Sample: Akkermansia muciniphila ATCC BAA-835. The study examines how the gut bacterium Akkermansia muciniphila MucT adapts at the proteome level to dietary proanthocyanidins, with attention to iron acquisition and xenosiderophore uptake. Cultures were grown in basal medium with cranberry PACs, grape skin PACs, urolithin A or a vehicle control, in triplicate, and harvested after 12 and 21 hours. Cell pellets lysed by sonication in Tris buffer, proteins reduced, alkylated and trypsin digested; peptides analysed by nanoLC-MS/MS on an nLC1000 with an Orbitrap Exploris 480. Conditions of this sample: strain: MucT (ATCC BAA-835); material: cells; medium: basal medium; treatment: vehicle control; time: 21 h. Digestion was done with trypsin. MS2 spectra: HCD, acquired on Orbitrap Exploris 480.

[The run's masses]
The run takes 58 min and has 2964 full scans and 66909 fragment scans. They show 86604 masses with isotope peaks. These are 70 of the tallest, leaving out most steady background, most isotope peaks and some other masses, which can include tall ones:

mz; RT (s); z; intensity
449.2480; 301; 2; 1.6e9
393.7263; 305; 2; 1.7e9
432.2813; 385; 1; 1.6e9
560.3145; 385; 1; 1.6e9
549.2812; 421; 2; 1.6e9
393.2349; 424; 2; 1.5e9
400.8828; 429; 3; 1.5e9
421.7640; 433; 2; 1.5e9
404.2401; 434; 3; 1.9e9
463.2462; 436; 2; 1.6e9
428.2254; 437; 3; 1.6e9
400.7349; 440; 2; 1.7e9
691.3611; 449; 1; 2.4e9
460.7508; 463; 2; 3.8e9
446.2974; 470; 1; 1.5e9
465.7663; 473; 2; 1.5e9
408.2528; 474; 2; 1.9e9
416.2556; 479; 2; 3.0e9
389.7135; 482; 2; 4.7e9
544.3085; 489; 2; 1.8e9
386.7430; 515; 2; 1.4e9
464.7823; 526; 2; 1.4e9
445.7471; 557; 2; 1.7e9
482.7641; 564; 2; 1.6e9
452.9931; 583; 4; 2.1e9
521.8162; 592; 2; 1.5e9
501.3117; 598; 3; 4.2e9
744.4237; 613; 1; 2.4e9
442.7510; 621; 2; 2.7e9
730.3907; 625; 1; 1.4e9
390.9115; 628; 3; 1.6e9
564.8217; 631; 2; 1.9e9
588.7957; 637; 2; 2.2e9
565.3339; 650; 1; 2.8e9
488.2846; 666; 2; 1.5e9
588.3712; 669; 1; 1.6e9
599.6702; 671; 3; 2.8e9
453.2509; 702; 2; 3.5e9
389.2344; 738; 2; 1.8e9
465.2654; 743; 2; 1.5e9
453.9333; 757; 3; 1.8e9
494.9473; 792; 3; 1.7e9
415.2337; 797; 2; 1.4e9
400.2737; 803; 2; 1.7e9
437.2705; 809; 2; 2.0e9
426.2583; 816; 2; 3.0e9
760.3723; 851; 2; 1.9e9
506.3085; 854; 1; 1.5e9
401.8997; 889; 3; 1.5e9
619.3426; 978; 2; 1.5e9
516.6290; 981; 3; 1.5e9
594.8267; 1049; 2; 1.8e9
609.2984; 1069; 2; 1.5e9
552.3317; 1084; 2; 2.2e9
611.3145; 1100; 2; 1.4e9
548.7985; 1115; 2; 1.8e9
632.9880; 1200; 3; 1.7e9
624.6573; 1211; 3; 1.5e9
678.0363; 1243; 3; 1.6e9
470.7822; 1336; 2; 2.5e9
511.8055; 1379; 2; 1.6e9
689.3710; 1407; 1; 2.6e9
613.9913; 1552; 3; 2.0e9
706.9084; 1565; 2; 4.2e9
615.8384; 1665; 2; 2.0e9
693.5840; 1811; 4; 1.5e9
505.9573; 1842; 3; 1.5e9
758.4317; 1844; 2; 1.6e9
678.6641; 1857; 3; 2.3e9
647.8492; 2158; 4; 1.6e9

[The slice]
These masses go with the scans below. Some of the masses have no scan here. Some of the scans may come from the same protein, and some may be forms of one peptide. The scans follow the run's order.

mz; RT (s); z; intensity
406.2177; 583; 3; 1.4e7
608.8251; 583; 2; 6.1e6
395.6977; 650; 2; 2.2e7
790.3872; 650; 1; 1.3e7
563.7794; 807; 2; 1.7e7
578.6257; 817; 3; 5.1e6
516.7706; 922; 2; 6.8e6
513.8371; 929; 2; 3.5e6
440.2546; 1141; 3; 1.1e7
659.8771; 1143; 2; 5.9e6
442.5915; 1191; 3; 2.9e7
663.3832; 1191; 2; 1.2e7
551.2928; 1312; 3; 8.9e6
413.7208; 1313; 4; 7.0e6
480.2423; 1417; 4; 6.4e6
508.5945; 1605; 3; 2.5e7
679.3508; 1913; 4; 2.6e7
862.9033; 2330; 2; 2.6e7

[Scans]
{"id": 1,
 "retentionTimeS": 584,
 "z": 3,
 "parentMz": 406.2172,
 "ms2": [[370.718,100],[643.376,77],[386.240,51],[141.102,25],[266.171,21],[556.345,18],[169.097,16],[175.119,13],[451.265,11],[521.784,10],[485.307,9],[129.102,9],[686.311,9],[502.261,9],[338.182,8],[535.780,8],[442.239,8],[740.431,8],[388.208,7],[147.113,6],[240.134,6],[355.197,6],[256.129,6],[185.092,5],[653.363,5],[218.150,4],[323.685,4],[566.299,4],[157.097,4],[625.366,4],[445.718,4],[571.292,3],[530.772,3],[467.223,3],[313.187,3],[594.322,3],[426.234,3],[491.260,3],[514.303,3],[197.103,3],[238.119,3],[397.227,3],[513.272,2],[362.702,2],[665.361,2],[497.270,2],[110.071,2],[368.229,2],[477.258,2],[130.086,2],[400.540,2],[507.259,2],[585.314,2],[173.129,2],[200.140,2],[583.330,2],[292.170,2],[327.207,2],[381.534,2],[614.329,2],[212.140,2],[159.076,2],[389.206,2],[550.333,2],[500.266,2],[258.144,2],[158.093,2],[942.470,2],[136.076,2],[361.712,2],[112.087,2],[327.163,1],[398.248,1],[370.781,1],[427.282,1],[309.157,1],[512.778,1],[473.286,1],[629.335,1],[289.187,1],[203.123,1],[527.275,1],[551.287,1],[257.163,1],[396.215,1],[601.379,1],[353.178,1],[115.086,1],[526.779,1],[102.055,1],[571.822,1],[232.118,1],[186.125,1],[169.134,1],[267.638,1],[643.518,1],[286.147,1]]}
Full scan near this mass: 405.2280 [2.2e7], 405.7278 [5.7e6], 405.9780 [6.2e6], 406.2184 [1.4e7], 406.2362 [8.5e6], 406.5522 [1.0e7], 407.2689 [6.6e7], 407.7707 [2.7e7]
Best candidate: GRIDEDSIRR (99%)
From: DNA primase (dnaG, B2UM01)
Peak labels: {"175.12": "y1", "266.17": "y4(2+)", "323.69": "y5(2+)", "388.21": "y6(2+)", "445.72": "y7(2+)", "502.26": "y8(2+)", "442.24": "b4", "571.29": "b5", "286.15": "b5(2+)", "686.31": "b6", "158.09": "y1-NH3", "427.28": "y3-NH3", "514.30": "y4-NH3", "257.16": "y4-H2O(2+)", "629.34": "y5-NH3", "197.10": "b2-NH3", "400.54": "parent-NH3(3+)", "102.06": "immonium E", "112.09": "immonium R-NH3"}

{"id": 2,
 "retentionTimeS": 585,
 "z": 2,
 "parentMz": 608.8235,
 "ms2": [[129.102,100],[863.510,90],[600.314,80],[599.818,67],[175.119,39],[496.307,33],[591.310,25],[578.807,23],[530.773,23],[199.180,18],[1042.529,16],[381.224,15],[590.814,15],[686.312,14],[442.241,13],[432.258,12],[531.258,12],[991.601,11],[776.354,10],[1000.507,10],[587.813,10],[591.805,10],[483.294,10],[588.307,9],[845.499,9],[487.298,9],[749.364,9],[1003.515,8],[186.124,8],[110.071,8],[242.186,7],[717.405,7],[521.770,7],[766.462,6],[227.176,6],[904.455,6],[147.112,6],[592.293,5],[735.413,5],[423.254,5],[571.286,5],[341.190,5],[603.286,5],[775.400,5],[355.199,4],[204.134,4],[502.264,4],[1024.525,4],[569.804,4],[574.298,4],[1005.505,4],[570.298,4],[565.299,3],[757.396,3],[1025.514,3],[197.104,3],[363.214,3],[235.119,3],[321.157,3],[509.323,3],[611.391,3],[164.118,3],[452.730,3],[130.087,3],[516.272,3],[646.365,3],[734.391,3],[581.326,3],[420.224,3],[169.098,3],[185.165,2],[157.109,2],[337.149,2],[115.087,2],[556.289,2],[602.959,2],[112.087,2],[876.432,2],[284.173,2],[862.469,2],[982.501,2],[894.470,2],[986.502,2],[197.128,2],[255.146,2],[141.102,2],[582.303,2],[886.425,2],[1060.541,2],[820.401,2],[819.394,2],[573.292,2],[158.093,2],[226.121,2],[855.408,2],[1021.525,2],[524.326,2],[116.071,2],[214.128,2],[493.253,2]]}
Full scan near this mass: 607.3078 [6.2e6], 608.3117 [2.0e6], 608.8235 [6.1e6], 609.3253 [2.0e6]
Same neutral mass as scan 1, at another charge and at about the same time. Recurring here: that scan's b4, b5, b6, y1 and y8(2+).
Best candidate: GRIDEDSIRR (99%)
From: DNA primase (dnaG, B2UM01)
Peak labels: {"175.12": "y1", "646.37": "y5", "775.40": "y6", "1003.52": "y8", "502.26": "y8(2+)", "214.13": "b2", "442.24": "b4", "571.29": "b5", "686.31": "b6", "886.43": "b8", "1042.53": "b9", "521.77": "b9(2+)", "157.11": "y1-H2O", "158.09": "y1-NH3", "757.40": "y6-H2O", "986.50": "y8-NH3", "493.25": "y8-H2O(2+)", "197.10": "b2-NH3", "1024.53": "b9-H2O", "1025.51": "b9-NH3", "599.82": "parent-H2O(2+)", "600.31": "parent-NH3(2+)", "112.09": "immonium R-NH3"}

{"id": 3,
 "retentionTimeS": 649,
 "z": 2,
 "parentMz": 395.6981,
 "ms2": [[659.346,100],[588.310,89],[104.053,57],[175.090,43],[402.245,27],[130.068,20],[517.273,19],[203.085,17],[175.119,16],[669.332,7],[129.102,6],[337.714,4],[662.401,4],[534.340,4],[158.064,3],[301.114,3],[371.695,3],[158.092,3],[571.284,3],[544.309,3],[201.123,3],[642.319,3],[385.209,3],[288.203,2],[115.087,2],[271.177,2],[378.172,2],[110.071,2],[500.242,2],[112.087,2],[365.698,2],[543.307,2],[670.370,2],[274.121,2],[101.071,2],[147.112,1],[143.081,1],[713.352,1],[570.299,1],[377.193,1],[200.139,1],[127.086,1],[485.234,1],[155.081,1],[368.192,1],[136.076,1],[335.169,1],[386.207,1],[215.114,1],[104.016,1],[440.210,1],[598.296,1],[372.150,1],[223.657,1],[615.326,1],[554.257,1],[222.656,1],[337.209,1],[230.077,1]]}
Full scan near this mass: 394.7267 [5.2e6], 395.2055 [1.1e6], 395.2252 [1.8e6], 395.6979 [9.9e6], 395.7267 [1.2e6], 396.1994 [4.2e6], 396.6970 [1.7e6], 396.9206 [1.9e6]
Best candidate: MAADNLR (99%)
From: DNA primase (dnaG, B2UM01)
Peak labels: {"175.12": "y1", "288.20": "y2", "402.25": "y3", "517.27": "y4", "588.31": "y5", "659.35": "y6", "203.09": "b2", "274.12": "b3", "158.09": "y1-NH3", "271.18": "y2-NH3", "500.24": "y4-NH3", "570.30": "y5-H2O", "571.28": "y5-NH3", "642.32": "y6-NH3", "175.09": "a2", "115.09": "internal AA-CO", "143.08": "internal AA", "230.08": "internal DN", "301.11": "internal ADN", "372.15": "internal AADN", "104.05": "immonium M", "112.09": "immonium R-NH3"}

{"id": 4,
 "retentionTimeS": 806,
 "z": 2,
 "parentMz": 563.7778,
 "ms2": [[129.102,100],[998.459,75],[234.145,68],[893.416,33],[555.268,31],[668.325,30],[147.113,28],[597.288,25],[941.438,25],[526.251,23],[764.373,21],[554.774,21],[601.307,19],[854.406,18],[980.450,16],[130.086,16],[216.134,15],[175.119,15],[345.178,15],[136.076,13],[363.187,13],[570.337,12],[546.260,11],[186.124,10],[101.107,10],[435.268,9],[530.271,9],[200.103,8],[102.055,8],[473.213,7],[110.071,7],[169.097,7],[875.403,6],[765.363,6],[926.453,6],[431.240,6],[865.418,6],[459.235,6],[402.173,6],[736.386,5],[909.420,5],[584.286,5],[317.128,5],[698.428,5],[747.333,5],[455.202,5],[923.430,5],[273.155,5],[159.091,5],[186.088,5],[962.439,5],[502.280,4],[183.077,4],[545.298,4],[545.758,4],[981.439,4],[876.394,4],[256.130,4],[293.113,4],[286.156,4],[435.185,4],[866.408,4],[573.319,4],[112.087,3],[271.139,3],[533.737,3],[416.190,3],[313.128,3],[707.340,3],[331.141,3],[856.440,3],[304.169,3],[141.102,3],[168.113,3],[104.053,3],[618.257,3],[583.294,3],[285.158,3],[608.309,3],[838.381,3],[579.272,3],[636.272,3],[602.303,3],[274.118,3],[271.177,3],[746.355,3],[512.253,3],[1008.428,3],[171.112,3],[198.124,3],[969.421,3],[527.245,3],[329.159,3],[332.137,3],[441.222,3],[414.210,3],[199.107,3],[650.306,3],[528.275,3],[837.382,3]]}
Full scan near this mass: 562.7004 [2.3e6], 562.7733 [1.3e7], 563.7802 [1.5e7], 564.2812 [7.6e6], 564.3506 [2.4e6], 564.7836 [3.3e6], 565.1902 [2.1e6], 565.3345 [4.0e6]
Best candidate: KGSWAAYESK (90%)
From: PfkB domain protein (Amuc_0075, B2ULD1)
Peak labels: {"147.11": "y1", "234.15": "y2", "363.19": "y3", "526.25": "y4", "597.29": "y5", "668.33": "y6", "854.41": "y7", "941.44": "y8", "998.46": "y9", "186.12": "b2", "273.16": "b3", "459.24": "b4", "530.27": "b5", "601.31": "b6", "764.37": "b7", "893.42": "b8", "980.45": "b9", "129.10": "y1-H2O", "130.09": "y1-NH3", "216.13": "y2-H2O", "345.18": "y3-H2O", "579.27": "y5-H2O", "837.38": "y7-NH3", "923.43": "y8-H2O", "981.44": "y9-NH3", "168.11": "b2-H2O", "169.10": "b2-NH3", "256.13": "b3-NH3", "441.22": "b4-H2O", "583.29": "b6-H2O", "584.29": "b6-NH3", "746.36": "b7-H2O", "875.40": "b8-H2O", "876.39": "b8-NH3", "962.44": "b9-H2O", "101.11": "a1", "431.24": "a4", "502.28": "a5", "865.42": "a8", "554.77": "parent-H2O(2+)", "555.27": "parent-NH3(2+)", "274.12": "internal SW", "293.11": "internal YE", "313.13": "internal GSW-H2O", "329.16": "internal WAA", "331.14": "internal GSW", "416.19": "internal SWAA", "435.19": "internal AAYE", "102.06": "immonium E", "136.08": "immonium Y", "159.09": "immonium W"}

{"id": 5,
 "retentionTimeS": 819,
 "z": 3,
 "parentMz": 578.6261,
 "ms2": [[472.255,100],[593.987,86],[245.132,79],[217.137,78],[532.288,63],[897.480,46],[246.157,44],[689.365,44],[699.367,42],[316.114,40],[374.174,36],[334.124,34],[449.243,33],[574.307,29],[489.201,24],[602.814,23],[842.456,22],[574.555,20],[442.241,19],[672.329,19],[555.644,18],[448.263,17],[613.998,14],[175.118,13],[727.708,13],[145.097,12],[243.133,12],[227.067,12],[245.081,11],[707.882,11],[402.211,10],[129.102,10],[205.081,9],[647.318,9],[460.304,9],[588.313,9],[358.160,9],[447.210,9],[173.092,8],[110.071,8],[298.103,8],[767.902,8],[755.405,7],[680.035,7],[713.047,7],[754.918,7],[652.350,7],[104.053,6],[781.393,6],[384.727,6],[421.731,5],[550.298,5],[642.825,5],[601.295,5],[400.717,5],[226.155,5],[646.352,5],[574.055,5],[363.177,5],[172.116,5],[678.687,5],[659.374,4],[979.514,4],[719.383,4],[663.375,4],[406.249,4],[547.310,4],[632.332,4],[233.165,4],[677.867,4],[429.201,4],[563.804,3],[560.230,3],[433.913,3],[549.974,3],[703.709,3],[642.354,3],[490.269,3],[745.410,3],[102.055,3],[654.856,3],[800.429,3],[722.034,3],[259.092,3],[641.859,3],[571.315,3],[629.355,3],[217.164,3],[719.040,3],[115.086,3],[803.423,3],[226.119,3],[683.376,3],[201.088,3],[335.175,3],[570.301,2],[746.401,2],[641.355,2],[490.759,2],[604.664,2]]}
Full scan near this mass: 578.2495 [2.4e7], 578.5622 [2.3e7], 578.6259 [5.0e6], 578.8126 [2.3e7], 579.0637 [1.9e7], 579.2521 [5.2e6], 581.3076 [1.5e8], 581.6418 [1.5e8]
Best candidate: TAEEVPQHPPVKMDR (90%)
From: DNA primase (dnaG, B2UM01)
Peak labels: {"175.12": "y1", "745.41": "y6", "842.46": "y7", "421.73": "y7(2+)", "979.51": "y8", "602.81": "y10(2+)", "652.35": "y11(2+)", "781.39": "y13(2+)", "173.09": "b2", "145.10": "a2", "102.06": "immonium E", "104.05": "immonium M", "110.07": "immonium H"}

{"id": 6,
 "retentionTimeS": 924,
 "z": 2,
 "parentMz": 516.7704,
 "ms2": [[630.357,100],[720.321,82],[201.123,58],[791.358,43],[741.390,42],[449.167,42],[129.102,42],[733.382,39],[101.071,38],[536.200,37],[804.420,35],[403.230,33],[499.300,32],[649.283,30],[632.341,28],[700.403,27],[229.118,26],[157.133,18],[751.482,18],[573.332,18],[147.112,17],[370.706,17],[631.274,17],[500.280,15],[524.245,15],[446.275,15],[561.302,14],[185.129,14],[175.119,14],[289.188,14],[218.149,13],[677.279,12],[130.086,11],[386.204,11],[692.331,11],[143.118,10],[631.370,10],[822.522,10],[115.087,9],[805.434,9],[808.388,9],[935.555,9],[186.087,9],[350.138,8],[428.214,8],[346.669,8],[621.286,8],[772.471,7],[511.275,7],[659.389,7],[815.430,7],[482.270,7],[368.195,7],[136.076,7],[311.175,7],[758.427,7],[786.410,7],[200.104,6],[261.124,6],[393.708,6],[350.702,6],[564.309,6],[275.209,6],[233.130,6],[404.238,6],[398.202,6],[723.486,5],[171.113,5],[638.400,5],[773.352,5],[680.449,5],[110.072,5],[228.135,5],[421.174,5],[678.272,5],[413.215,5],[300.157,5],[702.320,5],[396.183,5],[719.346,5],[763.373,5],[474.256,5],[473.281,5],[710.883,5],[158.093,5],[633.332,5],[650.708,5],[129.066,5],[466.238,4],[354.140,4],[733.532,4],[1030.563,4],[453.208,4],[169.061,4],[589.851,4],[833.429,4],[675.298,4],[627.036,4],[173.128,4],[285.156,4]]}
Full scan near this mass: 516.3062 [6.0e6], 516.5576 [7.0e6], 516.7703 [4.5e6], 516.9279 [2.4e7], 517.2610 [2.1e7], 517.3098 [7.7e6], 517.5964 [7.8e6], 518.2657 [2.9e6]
Best candidate: DLATADVATR (99%)
From: DNA primase (dnaG, B2UM01)
Peak labels: {"175.12": "y1", "446.28": "y4", "561.30": "y5", "632.34": "y6", "733.38": "y7", "804.42": "y8", "229.12": "b2", "300.16": "b3", "158.09": "y1-NH3", "786.41": "y8-H2O", "393.71": "y8-H2O(2+)", "201.12": "a2"}

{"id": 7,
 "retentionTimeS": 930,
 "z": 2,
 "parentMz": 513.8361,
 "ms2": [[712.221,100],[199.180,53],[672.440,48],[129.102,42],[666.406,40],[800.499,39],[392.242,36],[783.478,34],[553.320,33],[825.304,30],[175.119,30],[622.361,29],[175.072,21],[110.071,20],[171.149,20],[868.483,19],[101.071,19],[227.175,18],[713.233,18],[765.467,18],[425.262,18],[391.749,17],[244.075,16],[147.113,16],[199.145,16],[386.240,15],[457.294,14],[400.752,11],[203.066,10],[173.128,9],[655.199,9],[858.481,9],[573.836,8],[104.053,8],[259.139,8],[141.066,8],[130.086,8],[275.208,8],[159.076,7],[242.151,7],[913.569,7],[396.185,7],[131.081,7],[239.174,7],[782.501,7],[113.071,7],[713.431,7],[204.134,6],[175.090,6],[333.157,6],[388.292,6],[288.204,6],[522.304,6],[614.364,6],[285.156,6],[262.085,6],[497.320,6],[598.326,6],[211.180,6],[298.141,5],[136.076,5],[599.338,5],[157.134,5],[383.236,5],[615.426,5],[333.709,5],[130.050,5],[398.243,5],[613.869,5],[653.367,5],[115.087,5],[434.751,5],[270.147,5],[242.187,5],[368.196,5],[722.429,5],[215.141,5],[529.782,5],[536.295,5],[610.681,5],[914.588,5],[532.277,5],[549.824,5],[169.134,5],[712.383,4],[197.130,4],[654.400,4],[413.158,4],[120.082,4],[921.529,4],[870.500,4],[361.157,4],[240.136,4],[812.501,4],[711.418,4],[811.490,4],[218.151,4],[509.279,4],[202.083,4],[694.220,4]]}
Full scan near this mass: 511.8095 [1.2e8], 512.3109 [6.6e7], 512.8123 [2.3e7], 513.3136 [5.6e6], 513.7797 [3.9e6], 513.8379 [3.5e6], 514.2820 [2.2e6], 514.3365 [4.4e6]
Best candidate: LLQGGGILKK (99%)
From: DNA primase (dnaG, B2UM01)
Peak labels: {"147.11": "y1", "275.21": "y2", "388.29": "y3", "672.44": "y7", "800.50": "y8", "400.75": "y8(2+)", "457.29": "y9(2+)", "227.18": "b2", "129.10": "y1-H2O", "130.09": "y1-NH3", "783.48": "y8-NH3", "392.24": "y8-NH3(2+)", "622.36": "b7-NH3", "199.18": "a2", "285.16": "internal GGGI", "101.07": "immonium Q"}
Looks chimeric with: GTCVLQHIR (2+, m/z 513.78): b2 159.08, y1 175.12, b3 262.09, y2 288.20, y3 425.26, y4 553.32, y5 666.41, y7 868.48

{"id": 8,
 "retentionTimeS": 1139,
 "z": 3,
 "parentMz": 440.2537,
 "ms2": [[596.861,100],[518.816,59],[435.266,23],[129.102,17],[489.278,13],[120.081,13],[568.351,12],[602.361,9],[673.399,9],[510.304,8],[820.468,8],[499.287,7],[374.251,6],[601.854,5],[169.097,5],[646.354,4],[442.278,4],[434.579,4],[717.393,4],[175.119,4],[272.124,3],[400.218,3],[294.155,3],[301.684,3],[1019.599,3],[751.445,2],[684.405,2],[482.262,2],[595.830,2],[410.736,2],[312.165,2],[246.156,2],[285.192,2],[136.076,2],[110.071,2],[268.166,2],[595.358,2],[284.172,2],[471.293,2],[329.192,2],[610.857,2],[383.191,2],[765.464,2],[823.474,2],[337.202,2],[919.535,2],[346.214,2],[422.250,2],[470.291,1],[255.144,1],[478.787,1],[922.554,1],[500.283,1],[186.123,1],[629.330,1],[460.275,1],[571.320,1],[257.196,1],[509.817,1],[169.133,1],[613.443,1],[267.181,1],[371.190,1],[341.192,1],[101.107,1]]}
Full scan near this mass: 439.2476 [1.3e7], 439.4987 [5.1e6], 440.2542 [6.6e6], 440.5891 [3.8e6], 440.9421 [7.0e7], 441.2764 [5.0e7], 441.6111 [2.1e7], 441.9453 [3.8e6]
Best candidate: KGDVVFALDKAR (90%) or KGVDVFALDKAR (10%)
The order of two neighbouring residues is in doubt.
From: DNA primase (dnaG, B2UM01)
Peak labels, assuming the first: {"175.12": "y1", "246.16": "y2", "374.25": "y3", "489.28": "y4", "602.36": "y5", "301.68": "y5(2+)", "673.40": "y6", "337.20": "y6(2+)", "820.47": "y7", "410.74": "y7(2+)", "919.54": "y8", "460.28": "y8(2+)", "595.83": "y11(2+)", "186.12": "b2", "400.22": "b4", "499.29": "b5", "646.35": "b6", "717.39": "b7", "169.10": "b2-NH3", "383.19": "b4-NH3", "482.26": "b5-NH3", "629.33": "b6-NH3", "101.11": "a1", "471.29": "a5", "434.58": "parent-NH3(3+)", "272.12": "internal GDV", "346.21": "internal VVF", "371.19": "internal GDVV", "120.08": "immonium F"}
Looks chimeric with: KGVPVRLEIGPR (3+, m/z 440.94): b3 285.19, y3 329.19, y4 442.28, y5 571.32, y6 684.41

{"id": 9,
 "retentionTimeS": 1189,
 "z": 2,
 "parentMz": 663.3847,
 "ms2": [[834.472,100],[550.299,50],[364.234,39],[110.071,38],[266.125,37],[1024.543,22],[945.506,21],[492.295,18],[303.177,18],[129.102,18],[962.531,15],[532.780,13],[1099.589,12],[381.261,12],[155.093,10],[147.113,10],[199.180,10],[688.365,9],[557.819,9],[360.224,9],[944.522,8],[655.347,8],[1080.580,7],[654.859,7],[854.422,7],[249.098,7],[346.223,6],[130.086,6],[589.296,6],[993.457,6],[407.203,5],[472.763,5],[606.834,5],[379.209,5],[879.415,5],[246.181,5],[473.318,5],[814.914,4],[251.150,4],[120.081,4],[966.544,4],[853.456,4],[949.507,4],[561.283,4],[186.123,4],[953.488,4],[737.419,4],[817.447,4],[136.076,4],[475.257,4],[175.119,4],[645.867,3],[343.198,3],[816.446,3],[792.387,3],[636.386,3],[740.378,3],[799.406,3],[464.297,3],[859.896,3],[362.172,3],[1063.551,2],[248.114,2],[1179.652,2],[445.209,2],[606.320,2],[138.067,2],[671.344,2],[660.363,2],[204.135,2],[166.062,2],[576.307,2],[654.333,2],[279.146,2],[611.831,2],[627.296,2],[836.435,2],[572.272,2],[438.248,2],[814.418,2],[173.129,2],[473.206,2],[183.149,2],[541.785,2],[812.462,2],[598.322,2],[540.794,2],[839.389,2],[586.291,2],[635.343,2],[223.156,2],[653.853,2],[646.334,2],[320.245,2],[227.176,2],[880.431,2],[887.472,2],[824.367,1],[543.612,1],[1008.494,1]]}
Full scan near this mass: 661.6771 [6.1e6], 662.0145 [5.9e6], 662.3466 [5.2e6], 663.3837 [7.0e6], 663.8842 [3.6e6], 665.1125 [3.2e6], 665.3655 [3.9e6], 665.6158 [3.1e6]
Best candidate: LIHQPTYLNVK (99%)
From: PfkB domain protein (Amuc_0075, B2ULD1)
Peak labels: {"147.11": "y1", "246.18": "y2", "360.22": "y3", "737.42": "y6", "834.47": "y7", "962.53": "y8", "1099.59": "y9", "550.30": "y9(2+)", "606.83": "y10(2+)", "227.18": "b2", "364.23": "b3", "492.30": "b4", "853.46": "b7", "966.54": "b8", "1080.58": "b9", "540.79": "b9(2+)", "1179.65": "b10", "129.10": "y1-H2O", "130.09": "y1-NH3", "343.20": "y3-NH3", "817.45": "y7-NH3", "944.52": "y8-H2O", "945.51": "y8-NH3", "472.76": "y8-H2O(2+)", "541.79": "y9-NH3(2+)", "598.32": "y10-NH3(2+)", "346.22": "b3-H2O", "836.44": "b7-NH3", "949.51": "b8-NH3", "1063.55": "b9-NH3", "199.18": "a2", "464.30": "a4", "223.16": "internal IH-CO", "251.15": "internal IH", "266.13": "internal HQ", "362.17": "internal PTY", "379.21": "internal IHQ", "475.26": "internal PTYL", "589.30": "internal PTYLN", "688.37": "internal PTYLNV", "110.07": "immonium H", "136.08": "immonium Y"}

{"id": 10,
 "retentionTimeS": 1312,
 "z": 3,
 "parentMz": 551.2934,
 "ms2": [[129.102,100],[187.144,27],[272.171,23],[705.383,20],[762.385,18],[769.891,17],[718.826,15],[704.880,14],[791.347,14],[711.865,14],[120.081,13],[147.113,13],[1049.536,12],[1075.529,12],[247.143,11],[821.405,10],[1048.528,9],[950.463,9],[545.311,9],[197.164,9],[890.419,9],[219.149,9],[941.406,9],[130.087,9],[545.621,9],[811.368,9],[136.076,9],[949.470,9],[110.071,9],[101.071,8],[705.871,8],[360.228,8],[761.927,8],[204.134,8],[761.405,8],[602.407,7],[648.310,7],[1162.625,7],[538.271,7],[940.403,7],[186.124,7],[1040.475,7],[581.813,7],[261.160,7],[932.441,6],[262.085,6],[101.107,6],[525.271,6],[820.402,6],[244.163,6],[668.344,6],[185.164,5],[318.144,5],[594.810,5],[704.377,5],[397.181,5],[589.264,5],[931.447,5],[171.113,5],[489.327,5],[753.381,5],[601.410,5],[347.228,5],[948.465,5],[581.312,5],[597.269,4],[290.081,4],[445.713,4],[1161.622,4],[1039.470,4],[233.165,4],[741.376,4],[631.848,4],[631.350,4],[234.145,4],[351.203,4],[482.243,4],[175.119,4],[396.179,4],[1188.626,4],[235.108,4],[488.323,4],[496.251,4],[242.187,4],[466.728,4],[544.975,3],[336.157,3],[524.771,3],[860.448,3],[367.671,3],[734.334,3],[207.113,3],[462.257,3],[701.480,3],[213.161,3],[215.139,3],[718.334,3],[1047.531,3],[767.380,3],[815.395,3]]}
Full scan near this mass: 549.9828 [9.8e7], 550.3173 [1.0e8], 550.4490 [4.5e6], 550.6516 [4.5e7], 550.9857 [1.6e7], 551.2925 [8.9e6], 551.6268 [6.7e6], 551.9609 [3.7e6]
Best candidate: KTSFIGKVGHDMFGK (99%)
From: PfkB domain protein (Amuc_0075, B2ULD1)
Peak labels: {"147.11": "y1", "204.13": "y2", "351.20": "y3", "482.24": "y4", "597.27": "y5", "734.33": "y6", "367.67": "y6(2+)", "791.35": "y7", "396.18": "y7(2+)", "890.42": "y8", "445.71": "y8(2+)", "1075.53": "y10", "538.27": "y10(2+)", "1188.63": "y11", "594.81": "y11(2+)", "668.34": "y12(2+)", "711.87": "y13(2+)", "762.39": "y14(2+)", "753.38": "b14(2+)", "129.10": "y1-H2O", "130.09": "y1-NH3", "186.12": "y2-H2O", "101.11": "a1", "545.62": "parent-NH3(3+)", "318.14": "internal TSF-H2O", "336.16": "internal TSF", "110.07": "immonium H", "120.08": "immonium F"}
Looks chimeric with: KIFVIVQDDKDLSK (3+, m/z 549.98): y2 234.15, b2 242.19, y3 347.23, y4 462.26, b4 488.32, b5 601.41, y6 705.38, y7 820.40, y8 948.47, y9 1047.53

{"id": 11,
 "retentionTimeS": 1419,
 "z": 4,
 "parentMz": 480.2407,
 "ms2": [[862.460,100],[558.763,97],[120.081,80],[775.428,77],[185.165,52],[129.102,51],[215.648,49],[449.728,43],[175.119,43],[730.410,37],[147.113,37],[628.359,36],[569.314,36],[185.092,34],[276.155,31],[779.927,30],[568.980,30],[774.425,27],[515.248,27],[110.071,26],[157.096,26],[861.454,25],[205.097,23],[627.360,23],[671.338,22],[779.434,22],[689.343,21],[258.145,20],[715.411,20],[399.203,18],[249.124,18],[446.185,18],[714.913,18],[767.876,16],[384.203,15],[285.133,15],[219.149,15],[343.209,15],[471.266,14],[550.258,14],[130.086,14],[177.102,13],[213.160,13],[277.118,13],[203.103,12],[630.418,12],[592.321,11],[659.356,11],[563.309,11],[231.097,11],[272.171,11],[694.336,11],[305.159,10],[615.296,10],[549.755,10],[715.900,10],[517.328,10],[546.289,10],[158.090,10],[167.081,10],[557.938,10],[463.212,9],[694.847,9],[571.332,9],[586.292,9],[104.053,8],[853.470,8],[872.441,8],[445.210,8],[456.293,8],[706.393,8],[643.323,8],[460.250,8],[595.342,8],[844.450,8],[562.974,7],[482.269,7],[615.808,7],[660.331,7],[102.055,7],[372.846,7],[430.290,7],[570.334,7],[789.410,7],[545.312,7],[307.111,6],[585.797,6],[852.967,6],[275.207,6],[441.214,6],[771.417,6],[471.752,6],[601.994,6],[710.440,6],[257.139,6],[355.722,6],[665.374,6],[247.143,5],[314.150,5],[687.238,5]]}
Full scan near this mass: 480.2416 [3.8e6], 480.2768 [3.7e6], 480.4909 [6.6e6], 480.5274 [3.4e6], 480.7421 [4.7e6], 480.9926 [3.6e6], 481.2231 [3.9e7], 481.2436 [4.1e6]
Best candidate: VFHFGTISMTHDDVRR (99%)
From: PfkB domain protein (Amuc_0075, B2ULD1)
Peak labels: {"175.12": "y1", "430.29": "y3", "215.65": "y3(2+)", "545.31": "y4", "660.33": "y5", "399.20": "y6(2+)", "449.73": "y7(2+)", "515.25": "y8(2+)", "558.76": "y9(2+)", "372.85": "y9(3+)", "615.30": "y10(2+)", "694.34": "y12(2+)", "767.88": "y13(2+)", "557.94": "y14(3+)", "247.14": "b2", "384.20": "b3", "689.34": "b6", "158.09": "y1-NH3", "643.32": "y5-NH3", "441.21": "y7-NH3(2+)", "549.76": "y9-H2O(2+)", "550.26": "y9-NH3(2+)", "671.34": "b6-H2O", "219.15": "a2", "104.05": "immonium M", "110.07": "immonium H", "120.08": "immonium F"}

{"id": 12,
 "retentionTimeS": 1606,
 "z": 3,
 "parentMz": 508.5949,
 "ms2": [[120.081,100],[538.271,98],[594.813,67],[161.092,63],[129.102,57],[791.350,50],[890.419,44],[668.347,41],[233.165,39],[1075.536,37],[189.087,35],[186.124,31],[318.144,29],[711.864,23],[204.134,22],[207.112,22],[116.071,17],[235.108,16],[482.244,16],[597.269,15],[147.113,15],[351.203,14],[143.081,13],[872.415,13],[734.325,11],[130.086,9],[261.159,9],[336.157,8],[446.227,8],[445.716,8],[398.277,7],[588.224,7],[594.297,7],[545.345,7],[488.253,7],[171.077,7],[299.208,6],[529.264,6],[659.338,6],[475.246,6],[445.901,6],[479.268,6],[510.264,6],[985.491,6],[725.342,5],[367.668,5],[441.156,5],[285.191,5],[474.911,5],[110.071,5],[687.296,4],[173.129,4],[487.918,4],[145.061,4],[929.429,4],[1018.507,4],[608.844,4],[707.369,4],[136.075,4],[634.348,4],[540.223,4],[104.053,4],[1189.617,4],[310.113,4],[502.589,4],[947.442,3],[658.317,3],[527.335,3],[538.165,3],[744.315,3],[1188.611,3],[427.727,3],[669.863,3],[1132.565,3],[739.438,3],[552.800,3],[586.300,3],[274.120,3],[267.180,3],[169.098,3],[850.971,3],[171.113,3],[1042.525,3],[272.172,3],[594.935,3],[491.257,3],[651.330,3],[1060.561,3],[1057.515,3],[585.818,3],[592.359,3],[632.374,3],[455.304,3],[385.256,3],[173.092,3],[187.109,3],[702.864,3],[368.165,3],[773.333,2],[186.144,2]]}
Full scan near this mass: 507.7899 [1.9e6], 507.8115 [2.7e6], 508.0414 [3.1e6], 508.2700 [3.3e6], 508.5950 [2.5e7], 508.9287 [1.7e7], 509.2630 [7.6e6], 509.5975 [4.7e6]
Relative to scan 10, this peptide measures about 128.10 Da lighter. Recurring here: scan 10's y8, y8(2+), y10, y10(2+), y11, y11(2+), y12(2+) and y13(2+).
Best candidate: TSFIGKVGHDMFGK (99%)
From: PfkB domain protein (Amuc_0075, B2ULD1)
Peak labels: {"147.11": "y1", "204.13": "y2", "351.20": "y3", "482.24": "y4", "597.27": "y5", "734.33": "y6", "367.67": "y6(2+)", "791.35": "y7", "890.42": "y8", "445.72": "y8(2+)", "1018.51": "y9", "1075.54": "y10", "538.27": "y10(2+)", "1188.61": "y11", "594.81": "y11(2+)", "668.35": "y12(2+)", "445.90": "y12(3+)", "711.86": "y13(2+)", "474.91": "y13(3+)", "189.09": "b2", "336.16": "b3", "1042.53": "b10", "129.10": "y1-H2O", "130.09": "y1-NH3", "186.12": "y2-H2O", "187.11": "y2-NH3", "773.33": "y7-H2O", "872.42": "y8-H2O", "1057.52": "y10-H2O", "529.26": "y10-H2O(2+)", "586.30": "y11-NH3(2+)", "659.34": "y12-H2O(2+)", "702.86": "y13-H2O(2+)", "171.08": "b2-H2O", "318.14": "b3-H2O", "488.25": "b5-H2O", "161.09": "a2", "502.59": "parent-H2O(3+)", "171.11": "internal IG", "207.11": "internal SF-CO", "233.17": "internal FI-CO", "235.11": "internal SF", "261.16": "internal FI", "285.19": "internal GKV", "299.21": "internal IGK", "310.11": "internal GHD", "398.28": "internal IGKV", "441.16": "internal GHDM", "104.05": "immonium M", "110.07": "immonium H", "120.08": "immonium F", "475.25": "y13(3+)+i", "1189.62": "y11+i"}

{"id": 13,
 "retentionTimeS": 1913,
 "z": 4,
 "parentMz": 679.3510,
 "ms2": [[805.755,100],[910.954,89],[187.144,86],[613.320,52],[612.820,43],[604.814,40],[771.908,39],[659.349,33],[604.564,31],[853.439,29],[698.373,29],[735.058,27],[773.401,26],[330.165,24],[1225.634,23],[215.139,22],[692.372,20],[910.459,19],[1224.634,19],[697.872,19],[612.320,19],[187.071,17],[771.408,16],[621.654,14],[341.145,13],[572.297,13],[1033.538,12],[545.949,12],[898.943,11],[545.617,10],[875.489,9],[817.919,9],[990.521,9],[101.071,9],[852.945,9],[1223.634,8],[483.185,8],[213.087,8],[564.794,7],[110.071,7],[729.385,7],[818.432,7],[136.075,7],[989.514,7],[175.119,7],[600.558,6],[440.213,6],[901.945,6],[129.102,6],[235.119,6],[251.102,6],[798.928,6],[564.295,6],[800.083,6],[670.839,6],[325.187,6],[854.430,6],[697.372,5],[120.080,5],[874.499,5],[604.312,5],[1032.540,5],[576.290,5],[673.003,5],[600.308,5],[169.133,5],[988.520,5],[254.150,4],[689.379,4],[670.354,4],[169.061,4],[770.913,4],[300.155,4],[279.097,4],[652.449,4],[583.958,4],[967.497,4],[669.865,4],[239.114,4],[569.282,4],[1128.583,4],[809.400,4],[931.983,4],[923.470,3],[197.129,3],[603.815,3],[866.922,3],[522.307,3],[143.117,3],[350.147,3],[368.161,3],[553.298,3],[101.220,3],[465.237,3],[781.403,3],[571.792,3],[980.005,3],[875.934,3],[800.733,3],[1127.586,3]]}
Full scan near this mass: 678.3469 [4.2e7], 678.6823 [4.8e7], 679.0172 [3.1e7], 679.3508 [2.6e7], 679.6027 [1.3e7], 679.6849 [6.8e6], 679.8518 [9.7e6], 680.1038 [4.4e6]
Best candidate: EGIPDQVLIDSGLANRGERGDLYAR (75%) or EGLPDQVLIDSGLANRGERGDLYAR (20%)
The sequence fits with Ile and with Leu.
From: DNA primase (dnaG, B2UM01)
Peak labels, assuming the first: {"175.12": "y1", "522.31": "y4", "817.92": "y15(2+)", "545.62": "y15(3+)", "583.96": "y16(3+)", "931.98": "y17(2+)", "621.65": "y17(3+)", "988.52": "y18(2+)", "659.35": "y18(3+)", "692.37": "y19(3+)", "735.06": "y20(3+)", "773.40": "y21(3+)", "805.76": "y22(3+)", "604.56": "y22(4+)", "187.07": "b2", "300.16": "b3", "866.92": "y16-NH3(2+)", "923.47": "y17-NH3(2+)", "980.01": "y18-NH3(2+)", "169.06": "b2-H2O", "341.15": "internal PDQ", "440.21": "internal PDQV", "553.30": "internal PDQVL", "101.07": "immonium Q", "136.08": "immonium Y", "545.95": "y15(3+)+i", "604.81": "y22(4+)+i"}
Looks chimeric with: TLDYFGLPHDGKIANLCR (3+, m/z 678.35): b2 215.14, b3 330.17, y5 576.29, y6 689.38, y8 874.50, y9 989.51, y11 1223.63

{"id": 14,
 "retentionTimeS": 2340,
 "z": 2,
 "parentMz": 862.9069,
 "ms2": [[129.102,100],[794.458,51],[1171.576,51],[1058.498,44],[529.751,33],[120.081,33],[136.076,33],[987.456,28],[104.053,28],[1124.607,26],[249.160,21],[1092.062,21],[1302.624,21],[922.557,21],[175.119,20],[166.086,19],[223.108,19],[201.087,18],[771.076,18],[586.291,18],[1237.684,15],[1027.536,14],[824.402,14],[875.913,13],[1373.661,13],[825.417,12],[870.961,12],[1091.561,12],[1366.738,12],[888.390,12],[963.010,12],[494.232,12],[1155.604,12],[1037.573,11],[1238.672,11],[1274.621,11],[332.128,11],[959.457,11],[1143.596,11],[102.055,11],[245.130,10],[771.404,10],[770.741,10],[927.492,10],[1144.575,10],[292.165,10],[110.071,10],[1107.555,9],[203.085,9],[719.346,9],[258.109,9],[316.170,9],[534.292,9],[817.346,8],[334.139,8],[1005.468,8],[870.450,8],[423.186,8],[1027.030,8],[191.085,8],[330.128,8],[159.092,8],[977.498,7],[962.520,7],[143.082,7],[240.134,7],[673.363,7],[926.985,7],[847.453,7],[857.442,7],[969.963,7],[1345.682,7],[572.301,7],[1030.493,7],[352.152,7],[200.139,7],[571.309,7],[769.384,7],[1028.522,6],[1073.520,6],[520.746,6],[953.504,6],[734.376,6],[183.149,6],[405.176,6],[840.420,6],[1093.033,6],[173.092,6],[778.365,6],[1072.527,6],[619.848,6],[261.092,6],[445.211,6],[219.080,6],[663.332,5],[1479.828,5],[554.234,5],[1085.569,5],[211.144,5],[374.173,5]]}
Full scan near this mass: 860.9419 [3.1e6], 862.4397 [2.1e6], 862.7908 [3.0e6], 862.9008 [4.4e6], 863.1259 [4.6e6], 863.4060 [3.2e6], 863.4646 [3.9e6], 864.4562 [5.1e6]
Best candidate: SMPSREEAVALMAEGF (99%)
From: PfkB domain protein (Amuc_0075, B2ULD1)
Peak labels: {"166.09": "y1", "223.11": "y2", "352.15": "y3", "423.19": "y4", "554.23": "y5", "219.08": "b2", "817.35": "b7", "888.39": "b8", "987.46": "b9", "494.23": "b9(2+)", "1058.50": "b10", "529.75": "b10(2+)", "1171.58": "b11", "586.29": "b11(2+)", "1302.62": "b12", "1373.66": "b13", "334.14": "y3-H2O", "405.18": "y4-H2O", "520.75": "b10-H2O(2+)", "191.09": "a2", "959.46": "a9", "1030.49": "a10", "1274.62": "a12", "258.11": "internal AEG", "316.17": "internal ALM", "330.13": "internal EEA", "332.13": "internal MAE", "445.21": "internal LMAE", "102.06": "immonium E", "104.05": "immonium M", "120.08": "immonium F"}
Looks chimeric with: LYKEEAIMELELSDKPFVLYR (3+, m/z 862.79): y1 175.12, b4 534.29, b5 663.33, b6 734.38, y6 794.46, b7 847.45, y7 922.56, y8 1037.57, y9 1124.61, y11 1366.74, y12 1479.83

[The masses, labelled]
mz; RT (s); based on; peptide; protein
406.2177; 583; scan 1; GRIDEDSIRR; dnaG
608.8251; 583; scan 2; GRIDEDSIRR; dnaG
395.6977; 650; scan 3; MAADNLR; dnaG
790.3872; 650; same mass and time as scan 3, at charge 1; MAADNLR; dnaG
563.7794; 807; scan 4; KGSWAAYESK; PfkB domain protein (B2ULD1)
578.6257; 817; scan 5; TAEEVPQHPPVKMDR; dnaG
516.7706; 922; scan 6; DLATADVATR; dnaG
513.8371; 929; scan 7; LLQGGGILKK; dnaG
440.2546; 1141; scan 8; KGDVVFALDKAR; dnaG
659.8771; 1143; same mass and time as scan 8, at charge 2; KGDVVFALDKAR; dnaG
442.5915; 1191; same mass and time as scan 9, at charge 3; LIHQPTYLNVK; PfkB domain protein (B2ULD1)
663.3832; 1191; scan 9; LIHQPTYLNVK; PfkB domain protein (B2ULD1)
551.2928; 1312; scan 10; KTSFIGKVGHDMFGK; PfkB domain protein (B2ULD1)
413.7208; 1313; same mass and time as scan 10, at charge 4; KTSFIGKVGHDMFGK; PfkB domain protein (B2ULD1)
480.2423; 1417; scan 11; VFHFGTISMTHDDVRR; PfkB domain protein (B2ULD1)
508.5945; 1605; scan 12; TSFIGKVGHDMFGK; PfkB domain protein (B2ULD1)
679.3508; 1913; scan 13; EGIPDQVLIDSGLANRGERGDLYAR (I or L uncertain); dnaG
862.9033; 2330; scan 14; SMPSREEAVALMAEGF; PfkB domain protein (B2ULD1)

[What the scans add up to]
- Scans 1, 2, 3, 5, 6, 7, 8 and 13: 7 peptides of DNA primase (dnaG, B2UM01). These scans cover residues 2-11, 175-199, 243-254, 408-417, 420-426, 448-462 and 494-503 of its 599 residues.
- Scans 4, 9, 10, 11, 12 and 14: 6 peptides of PfkB domain protein (Amuc_0075, B2ULD1). These scans cover residues 83-97, 163-178, 265-285 and 340-355 of its 355 residues.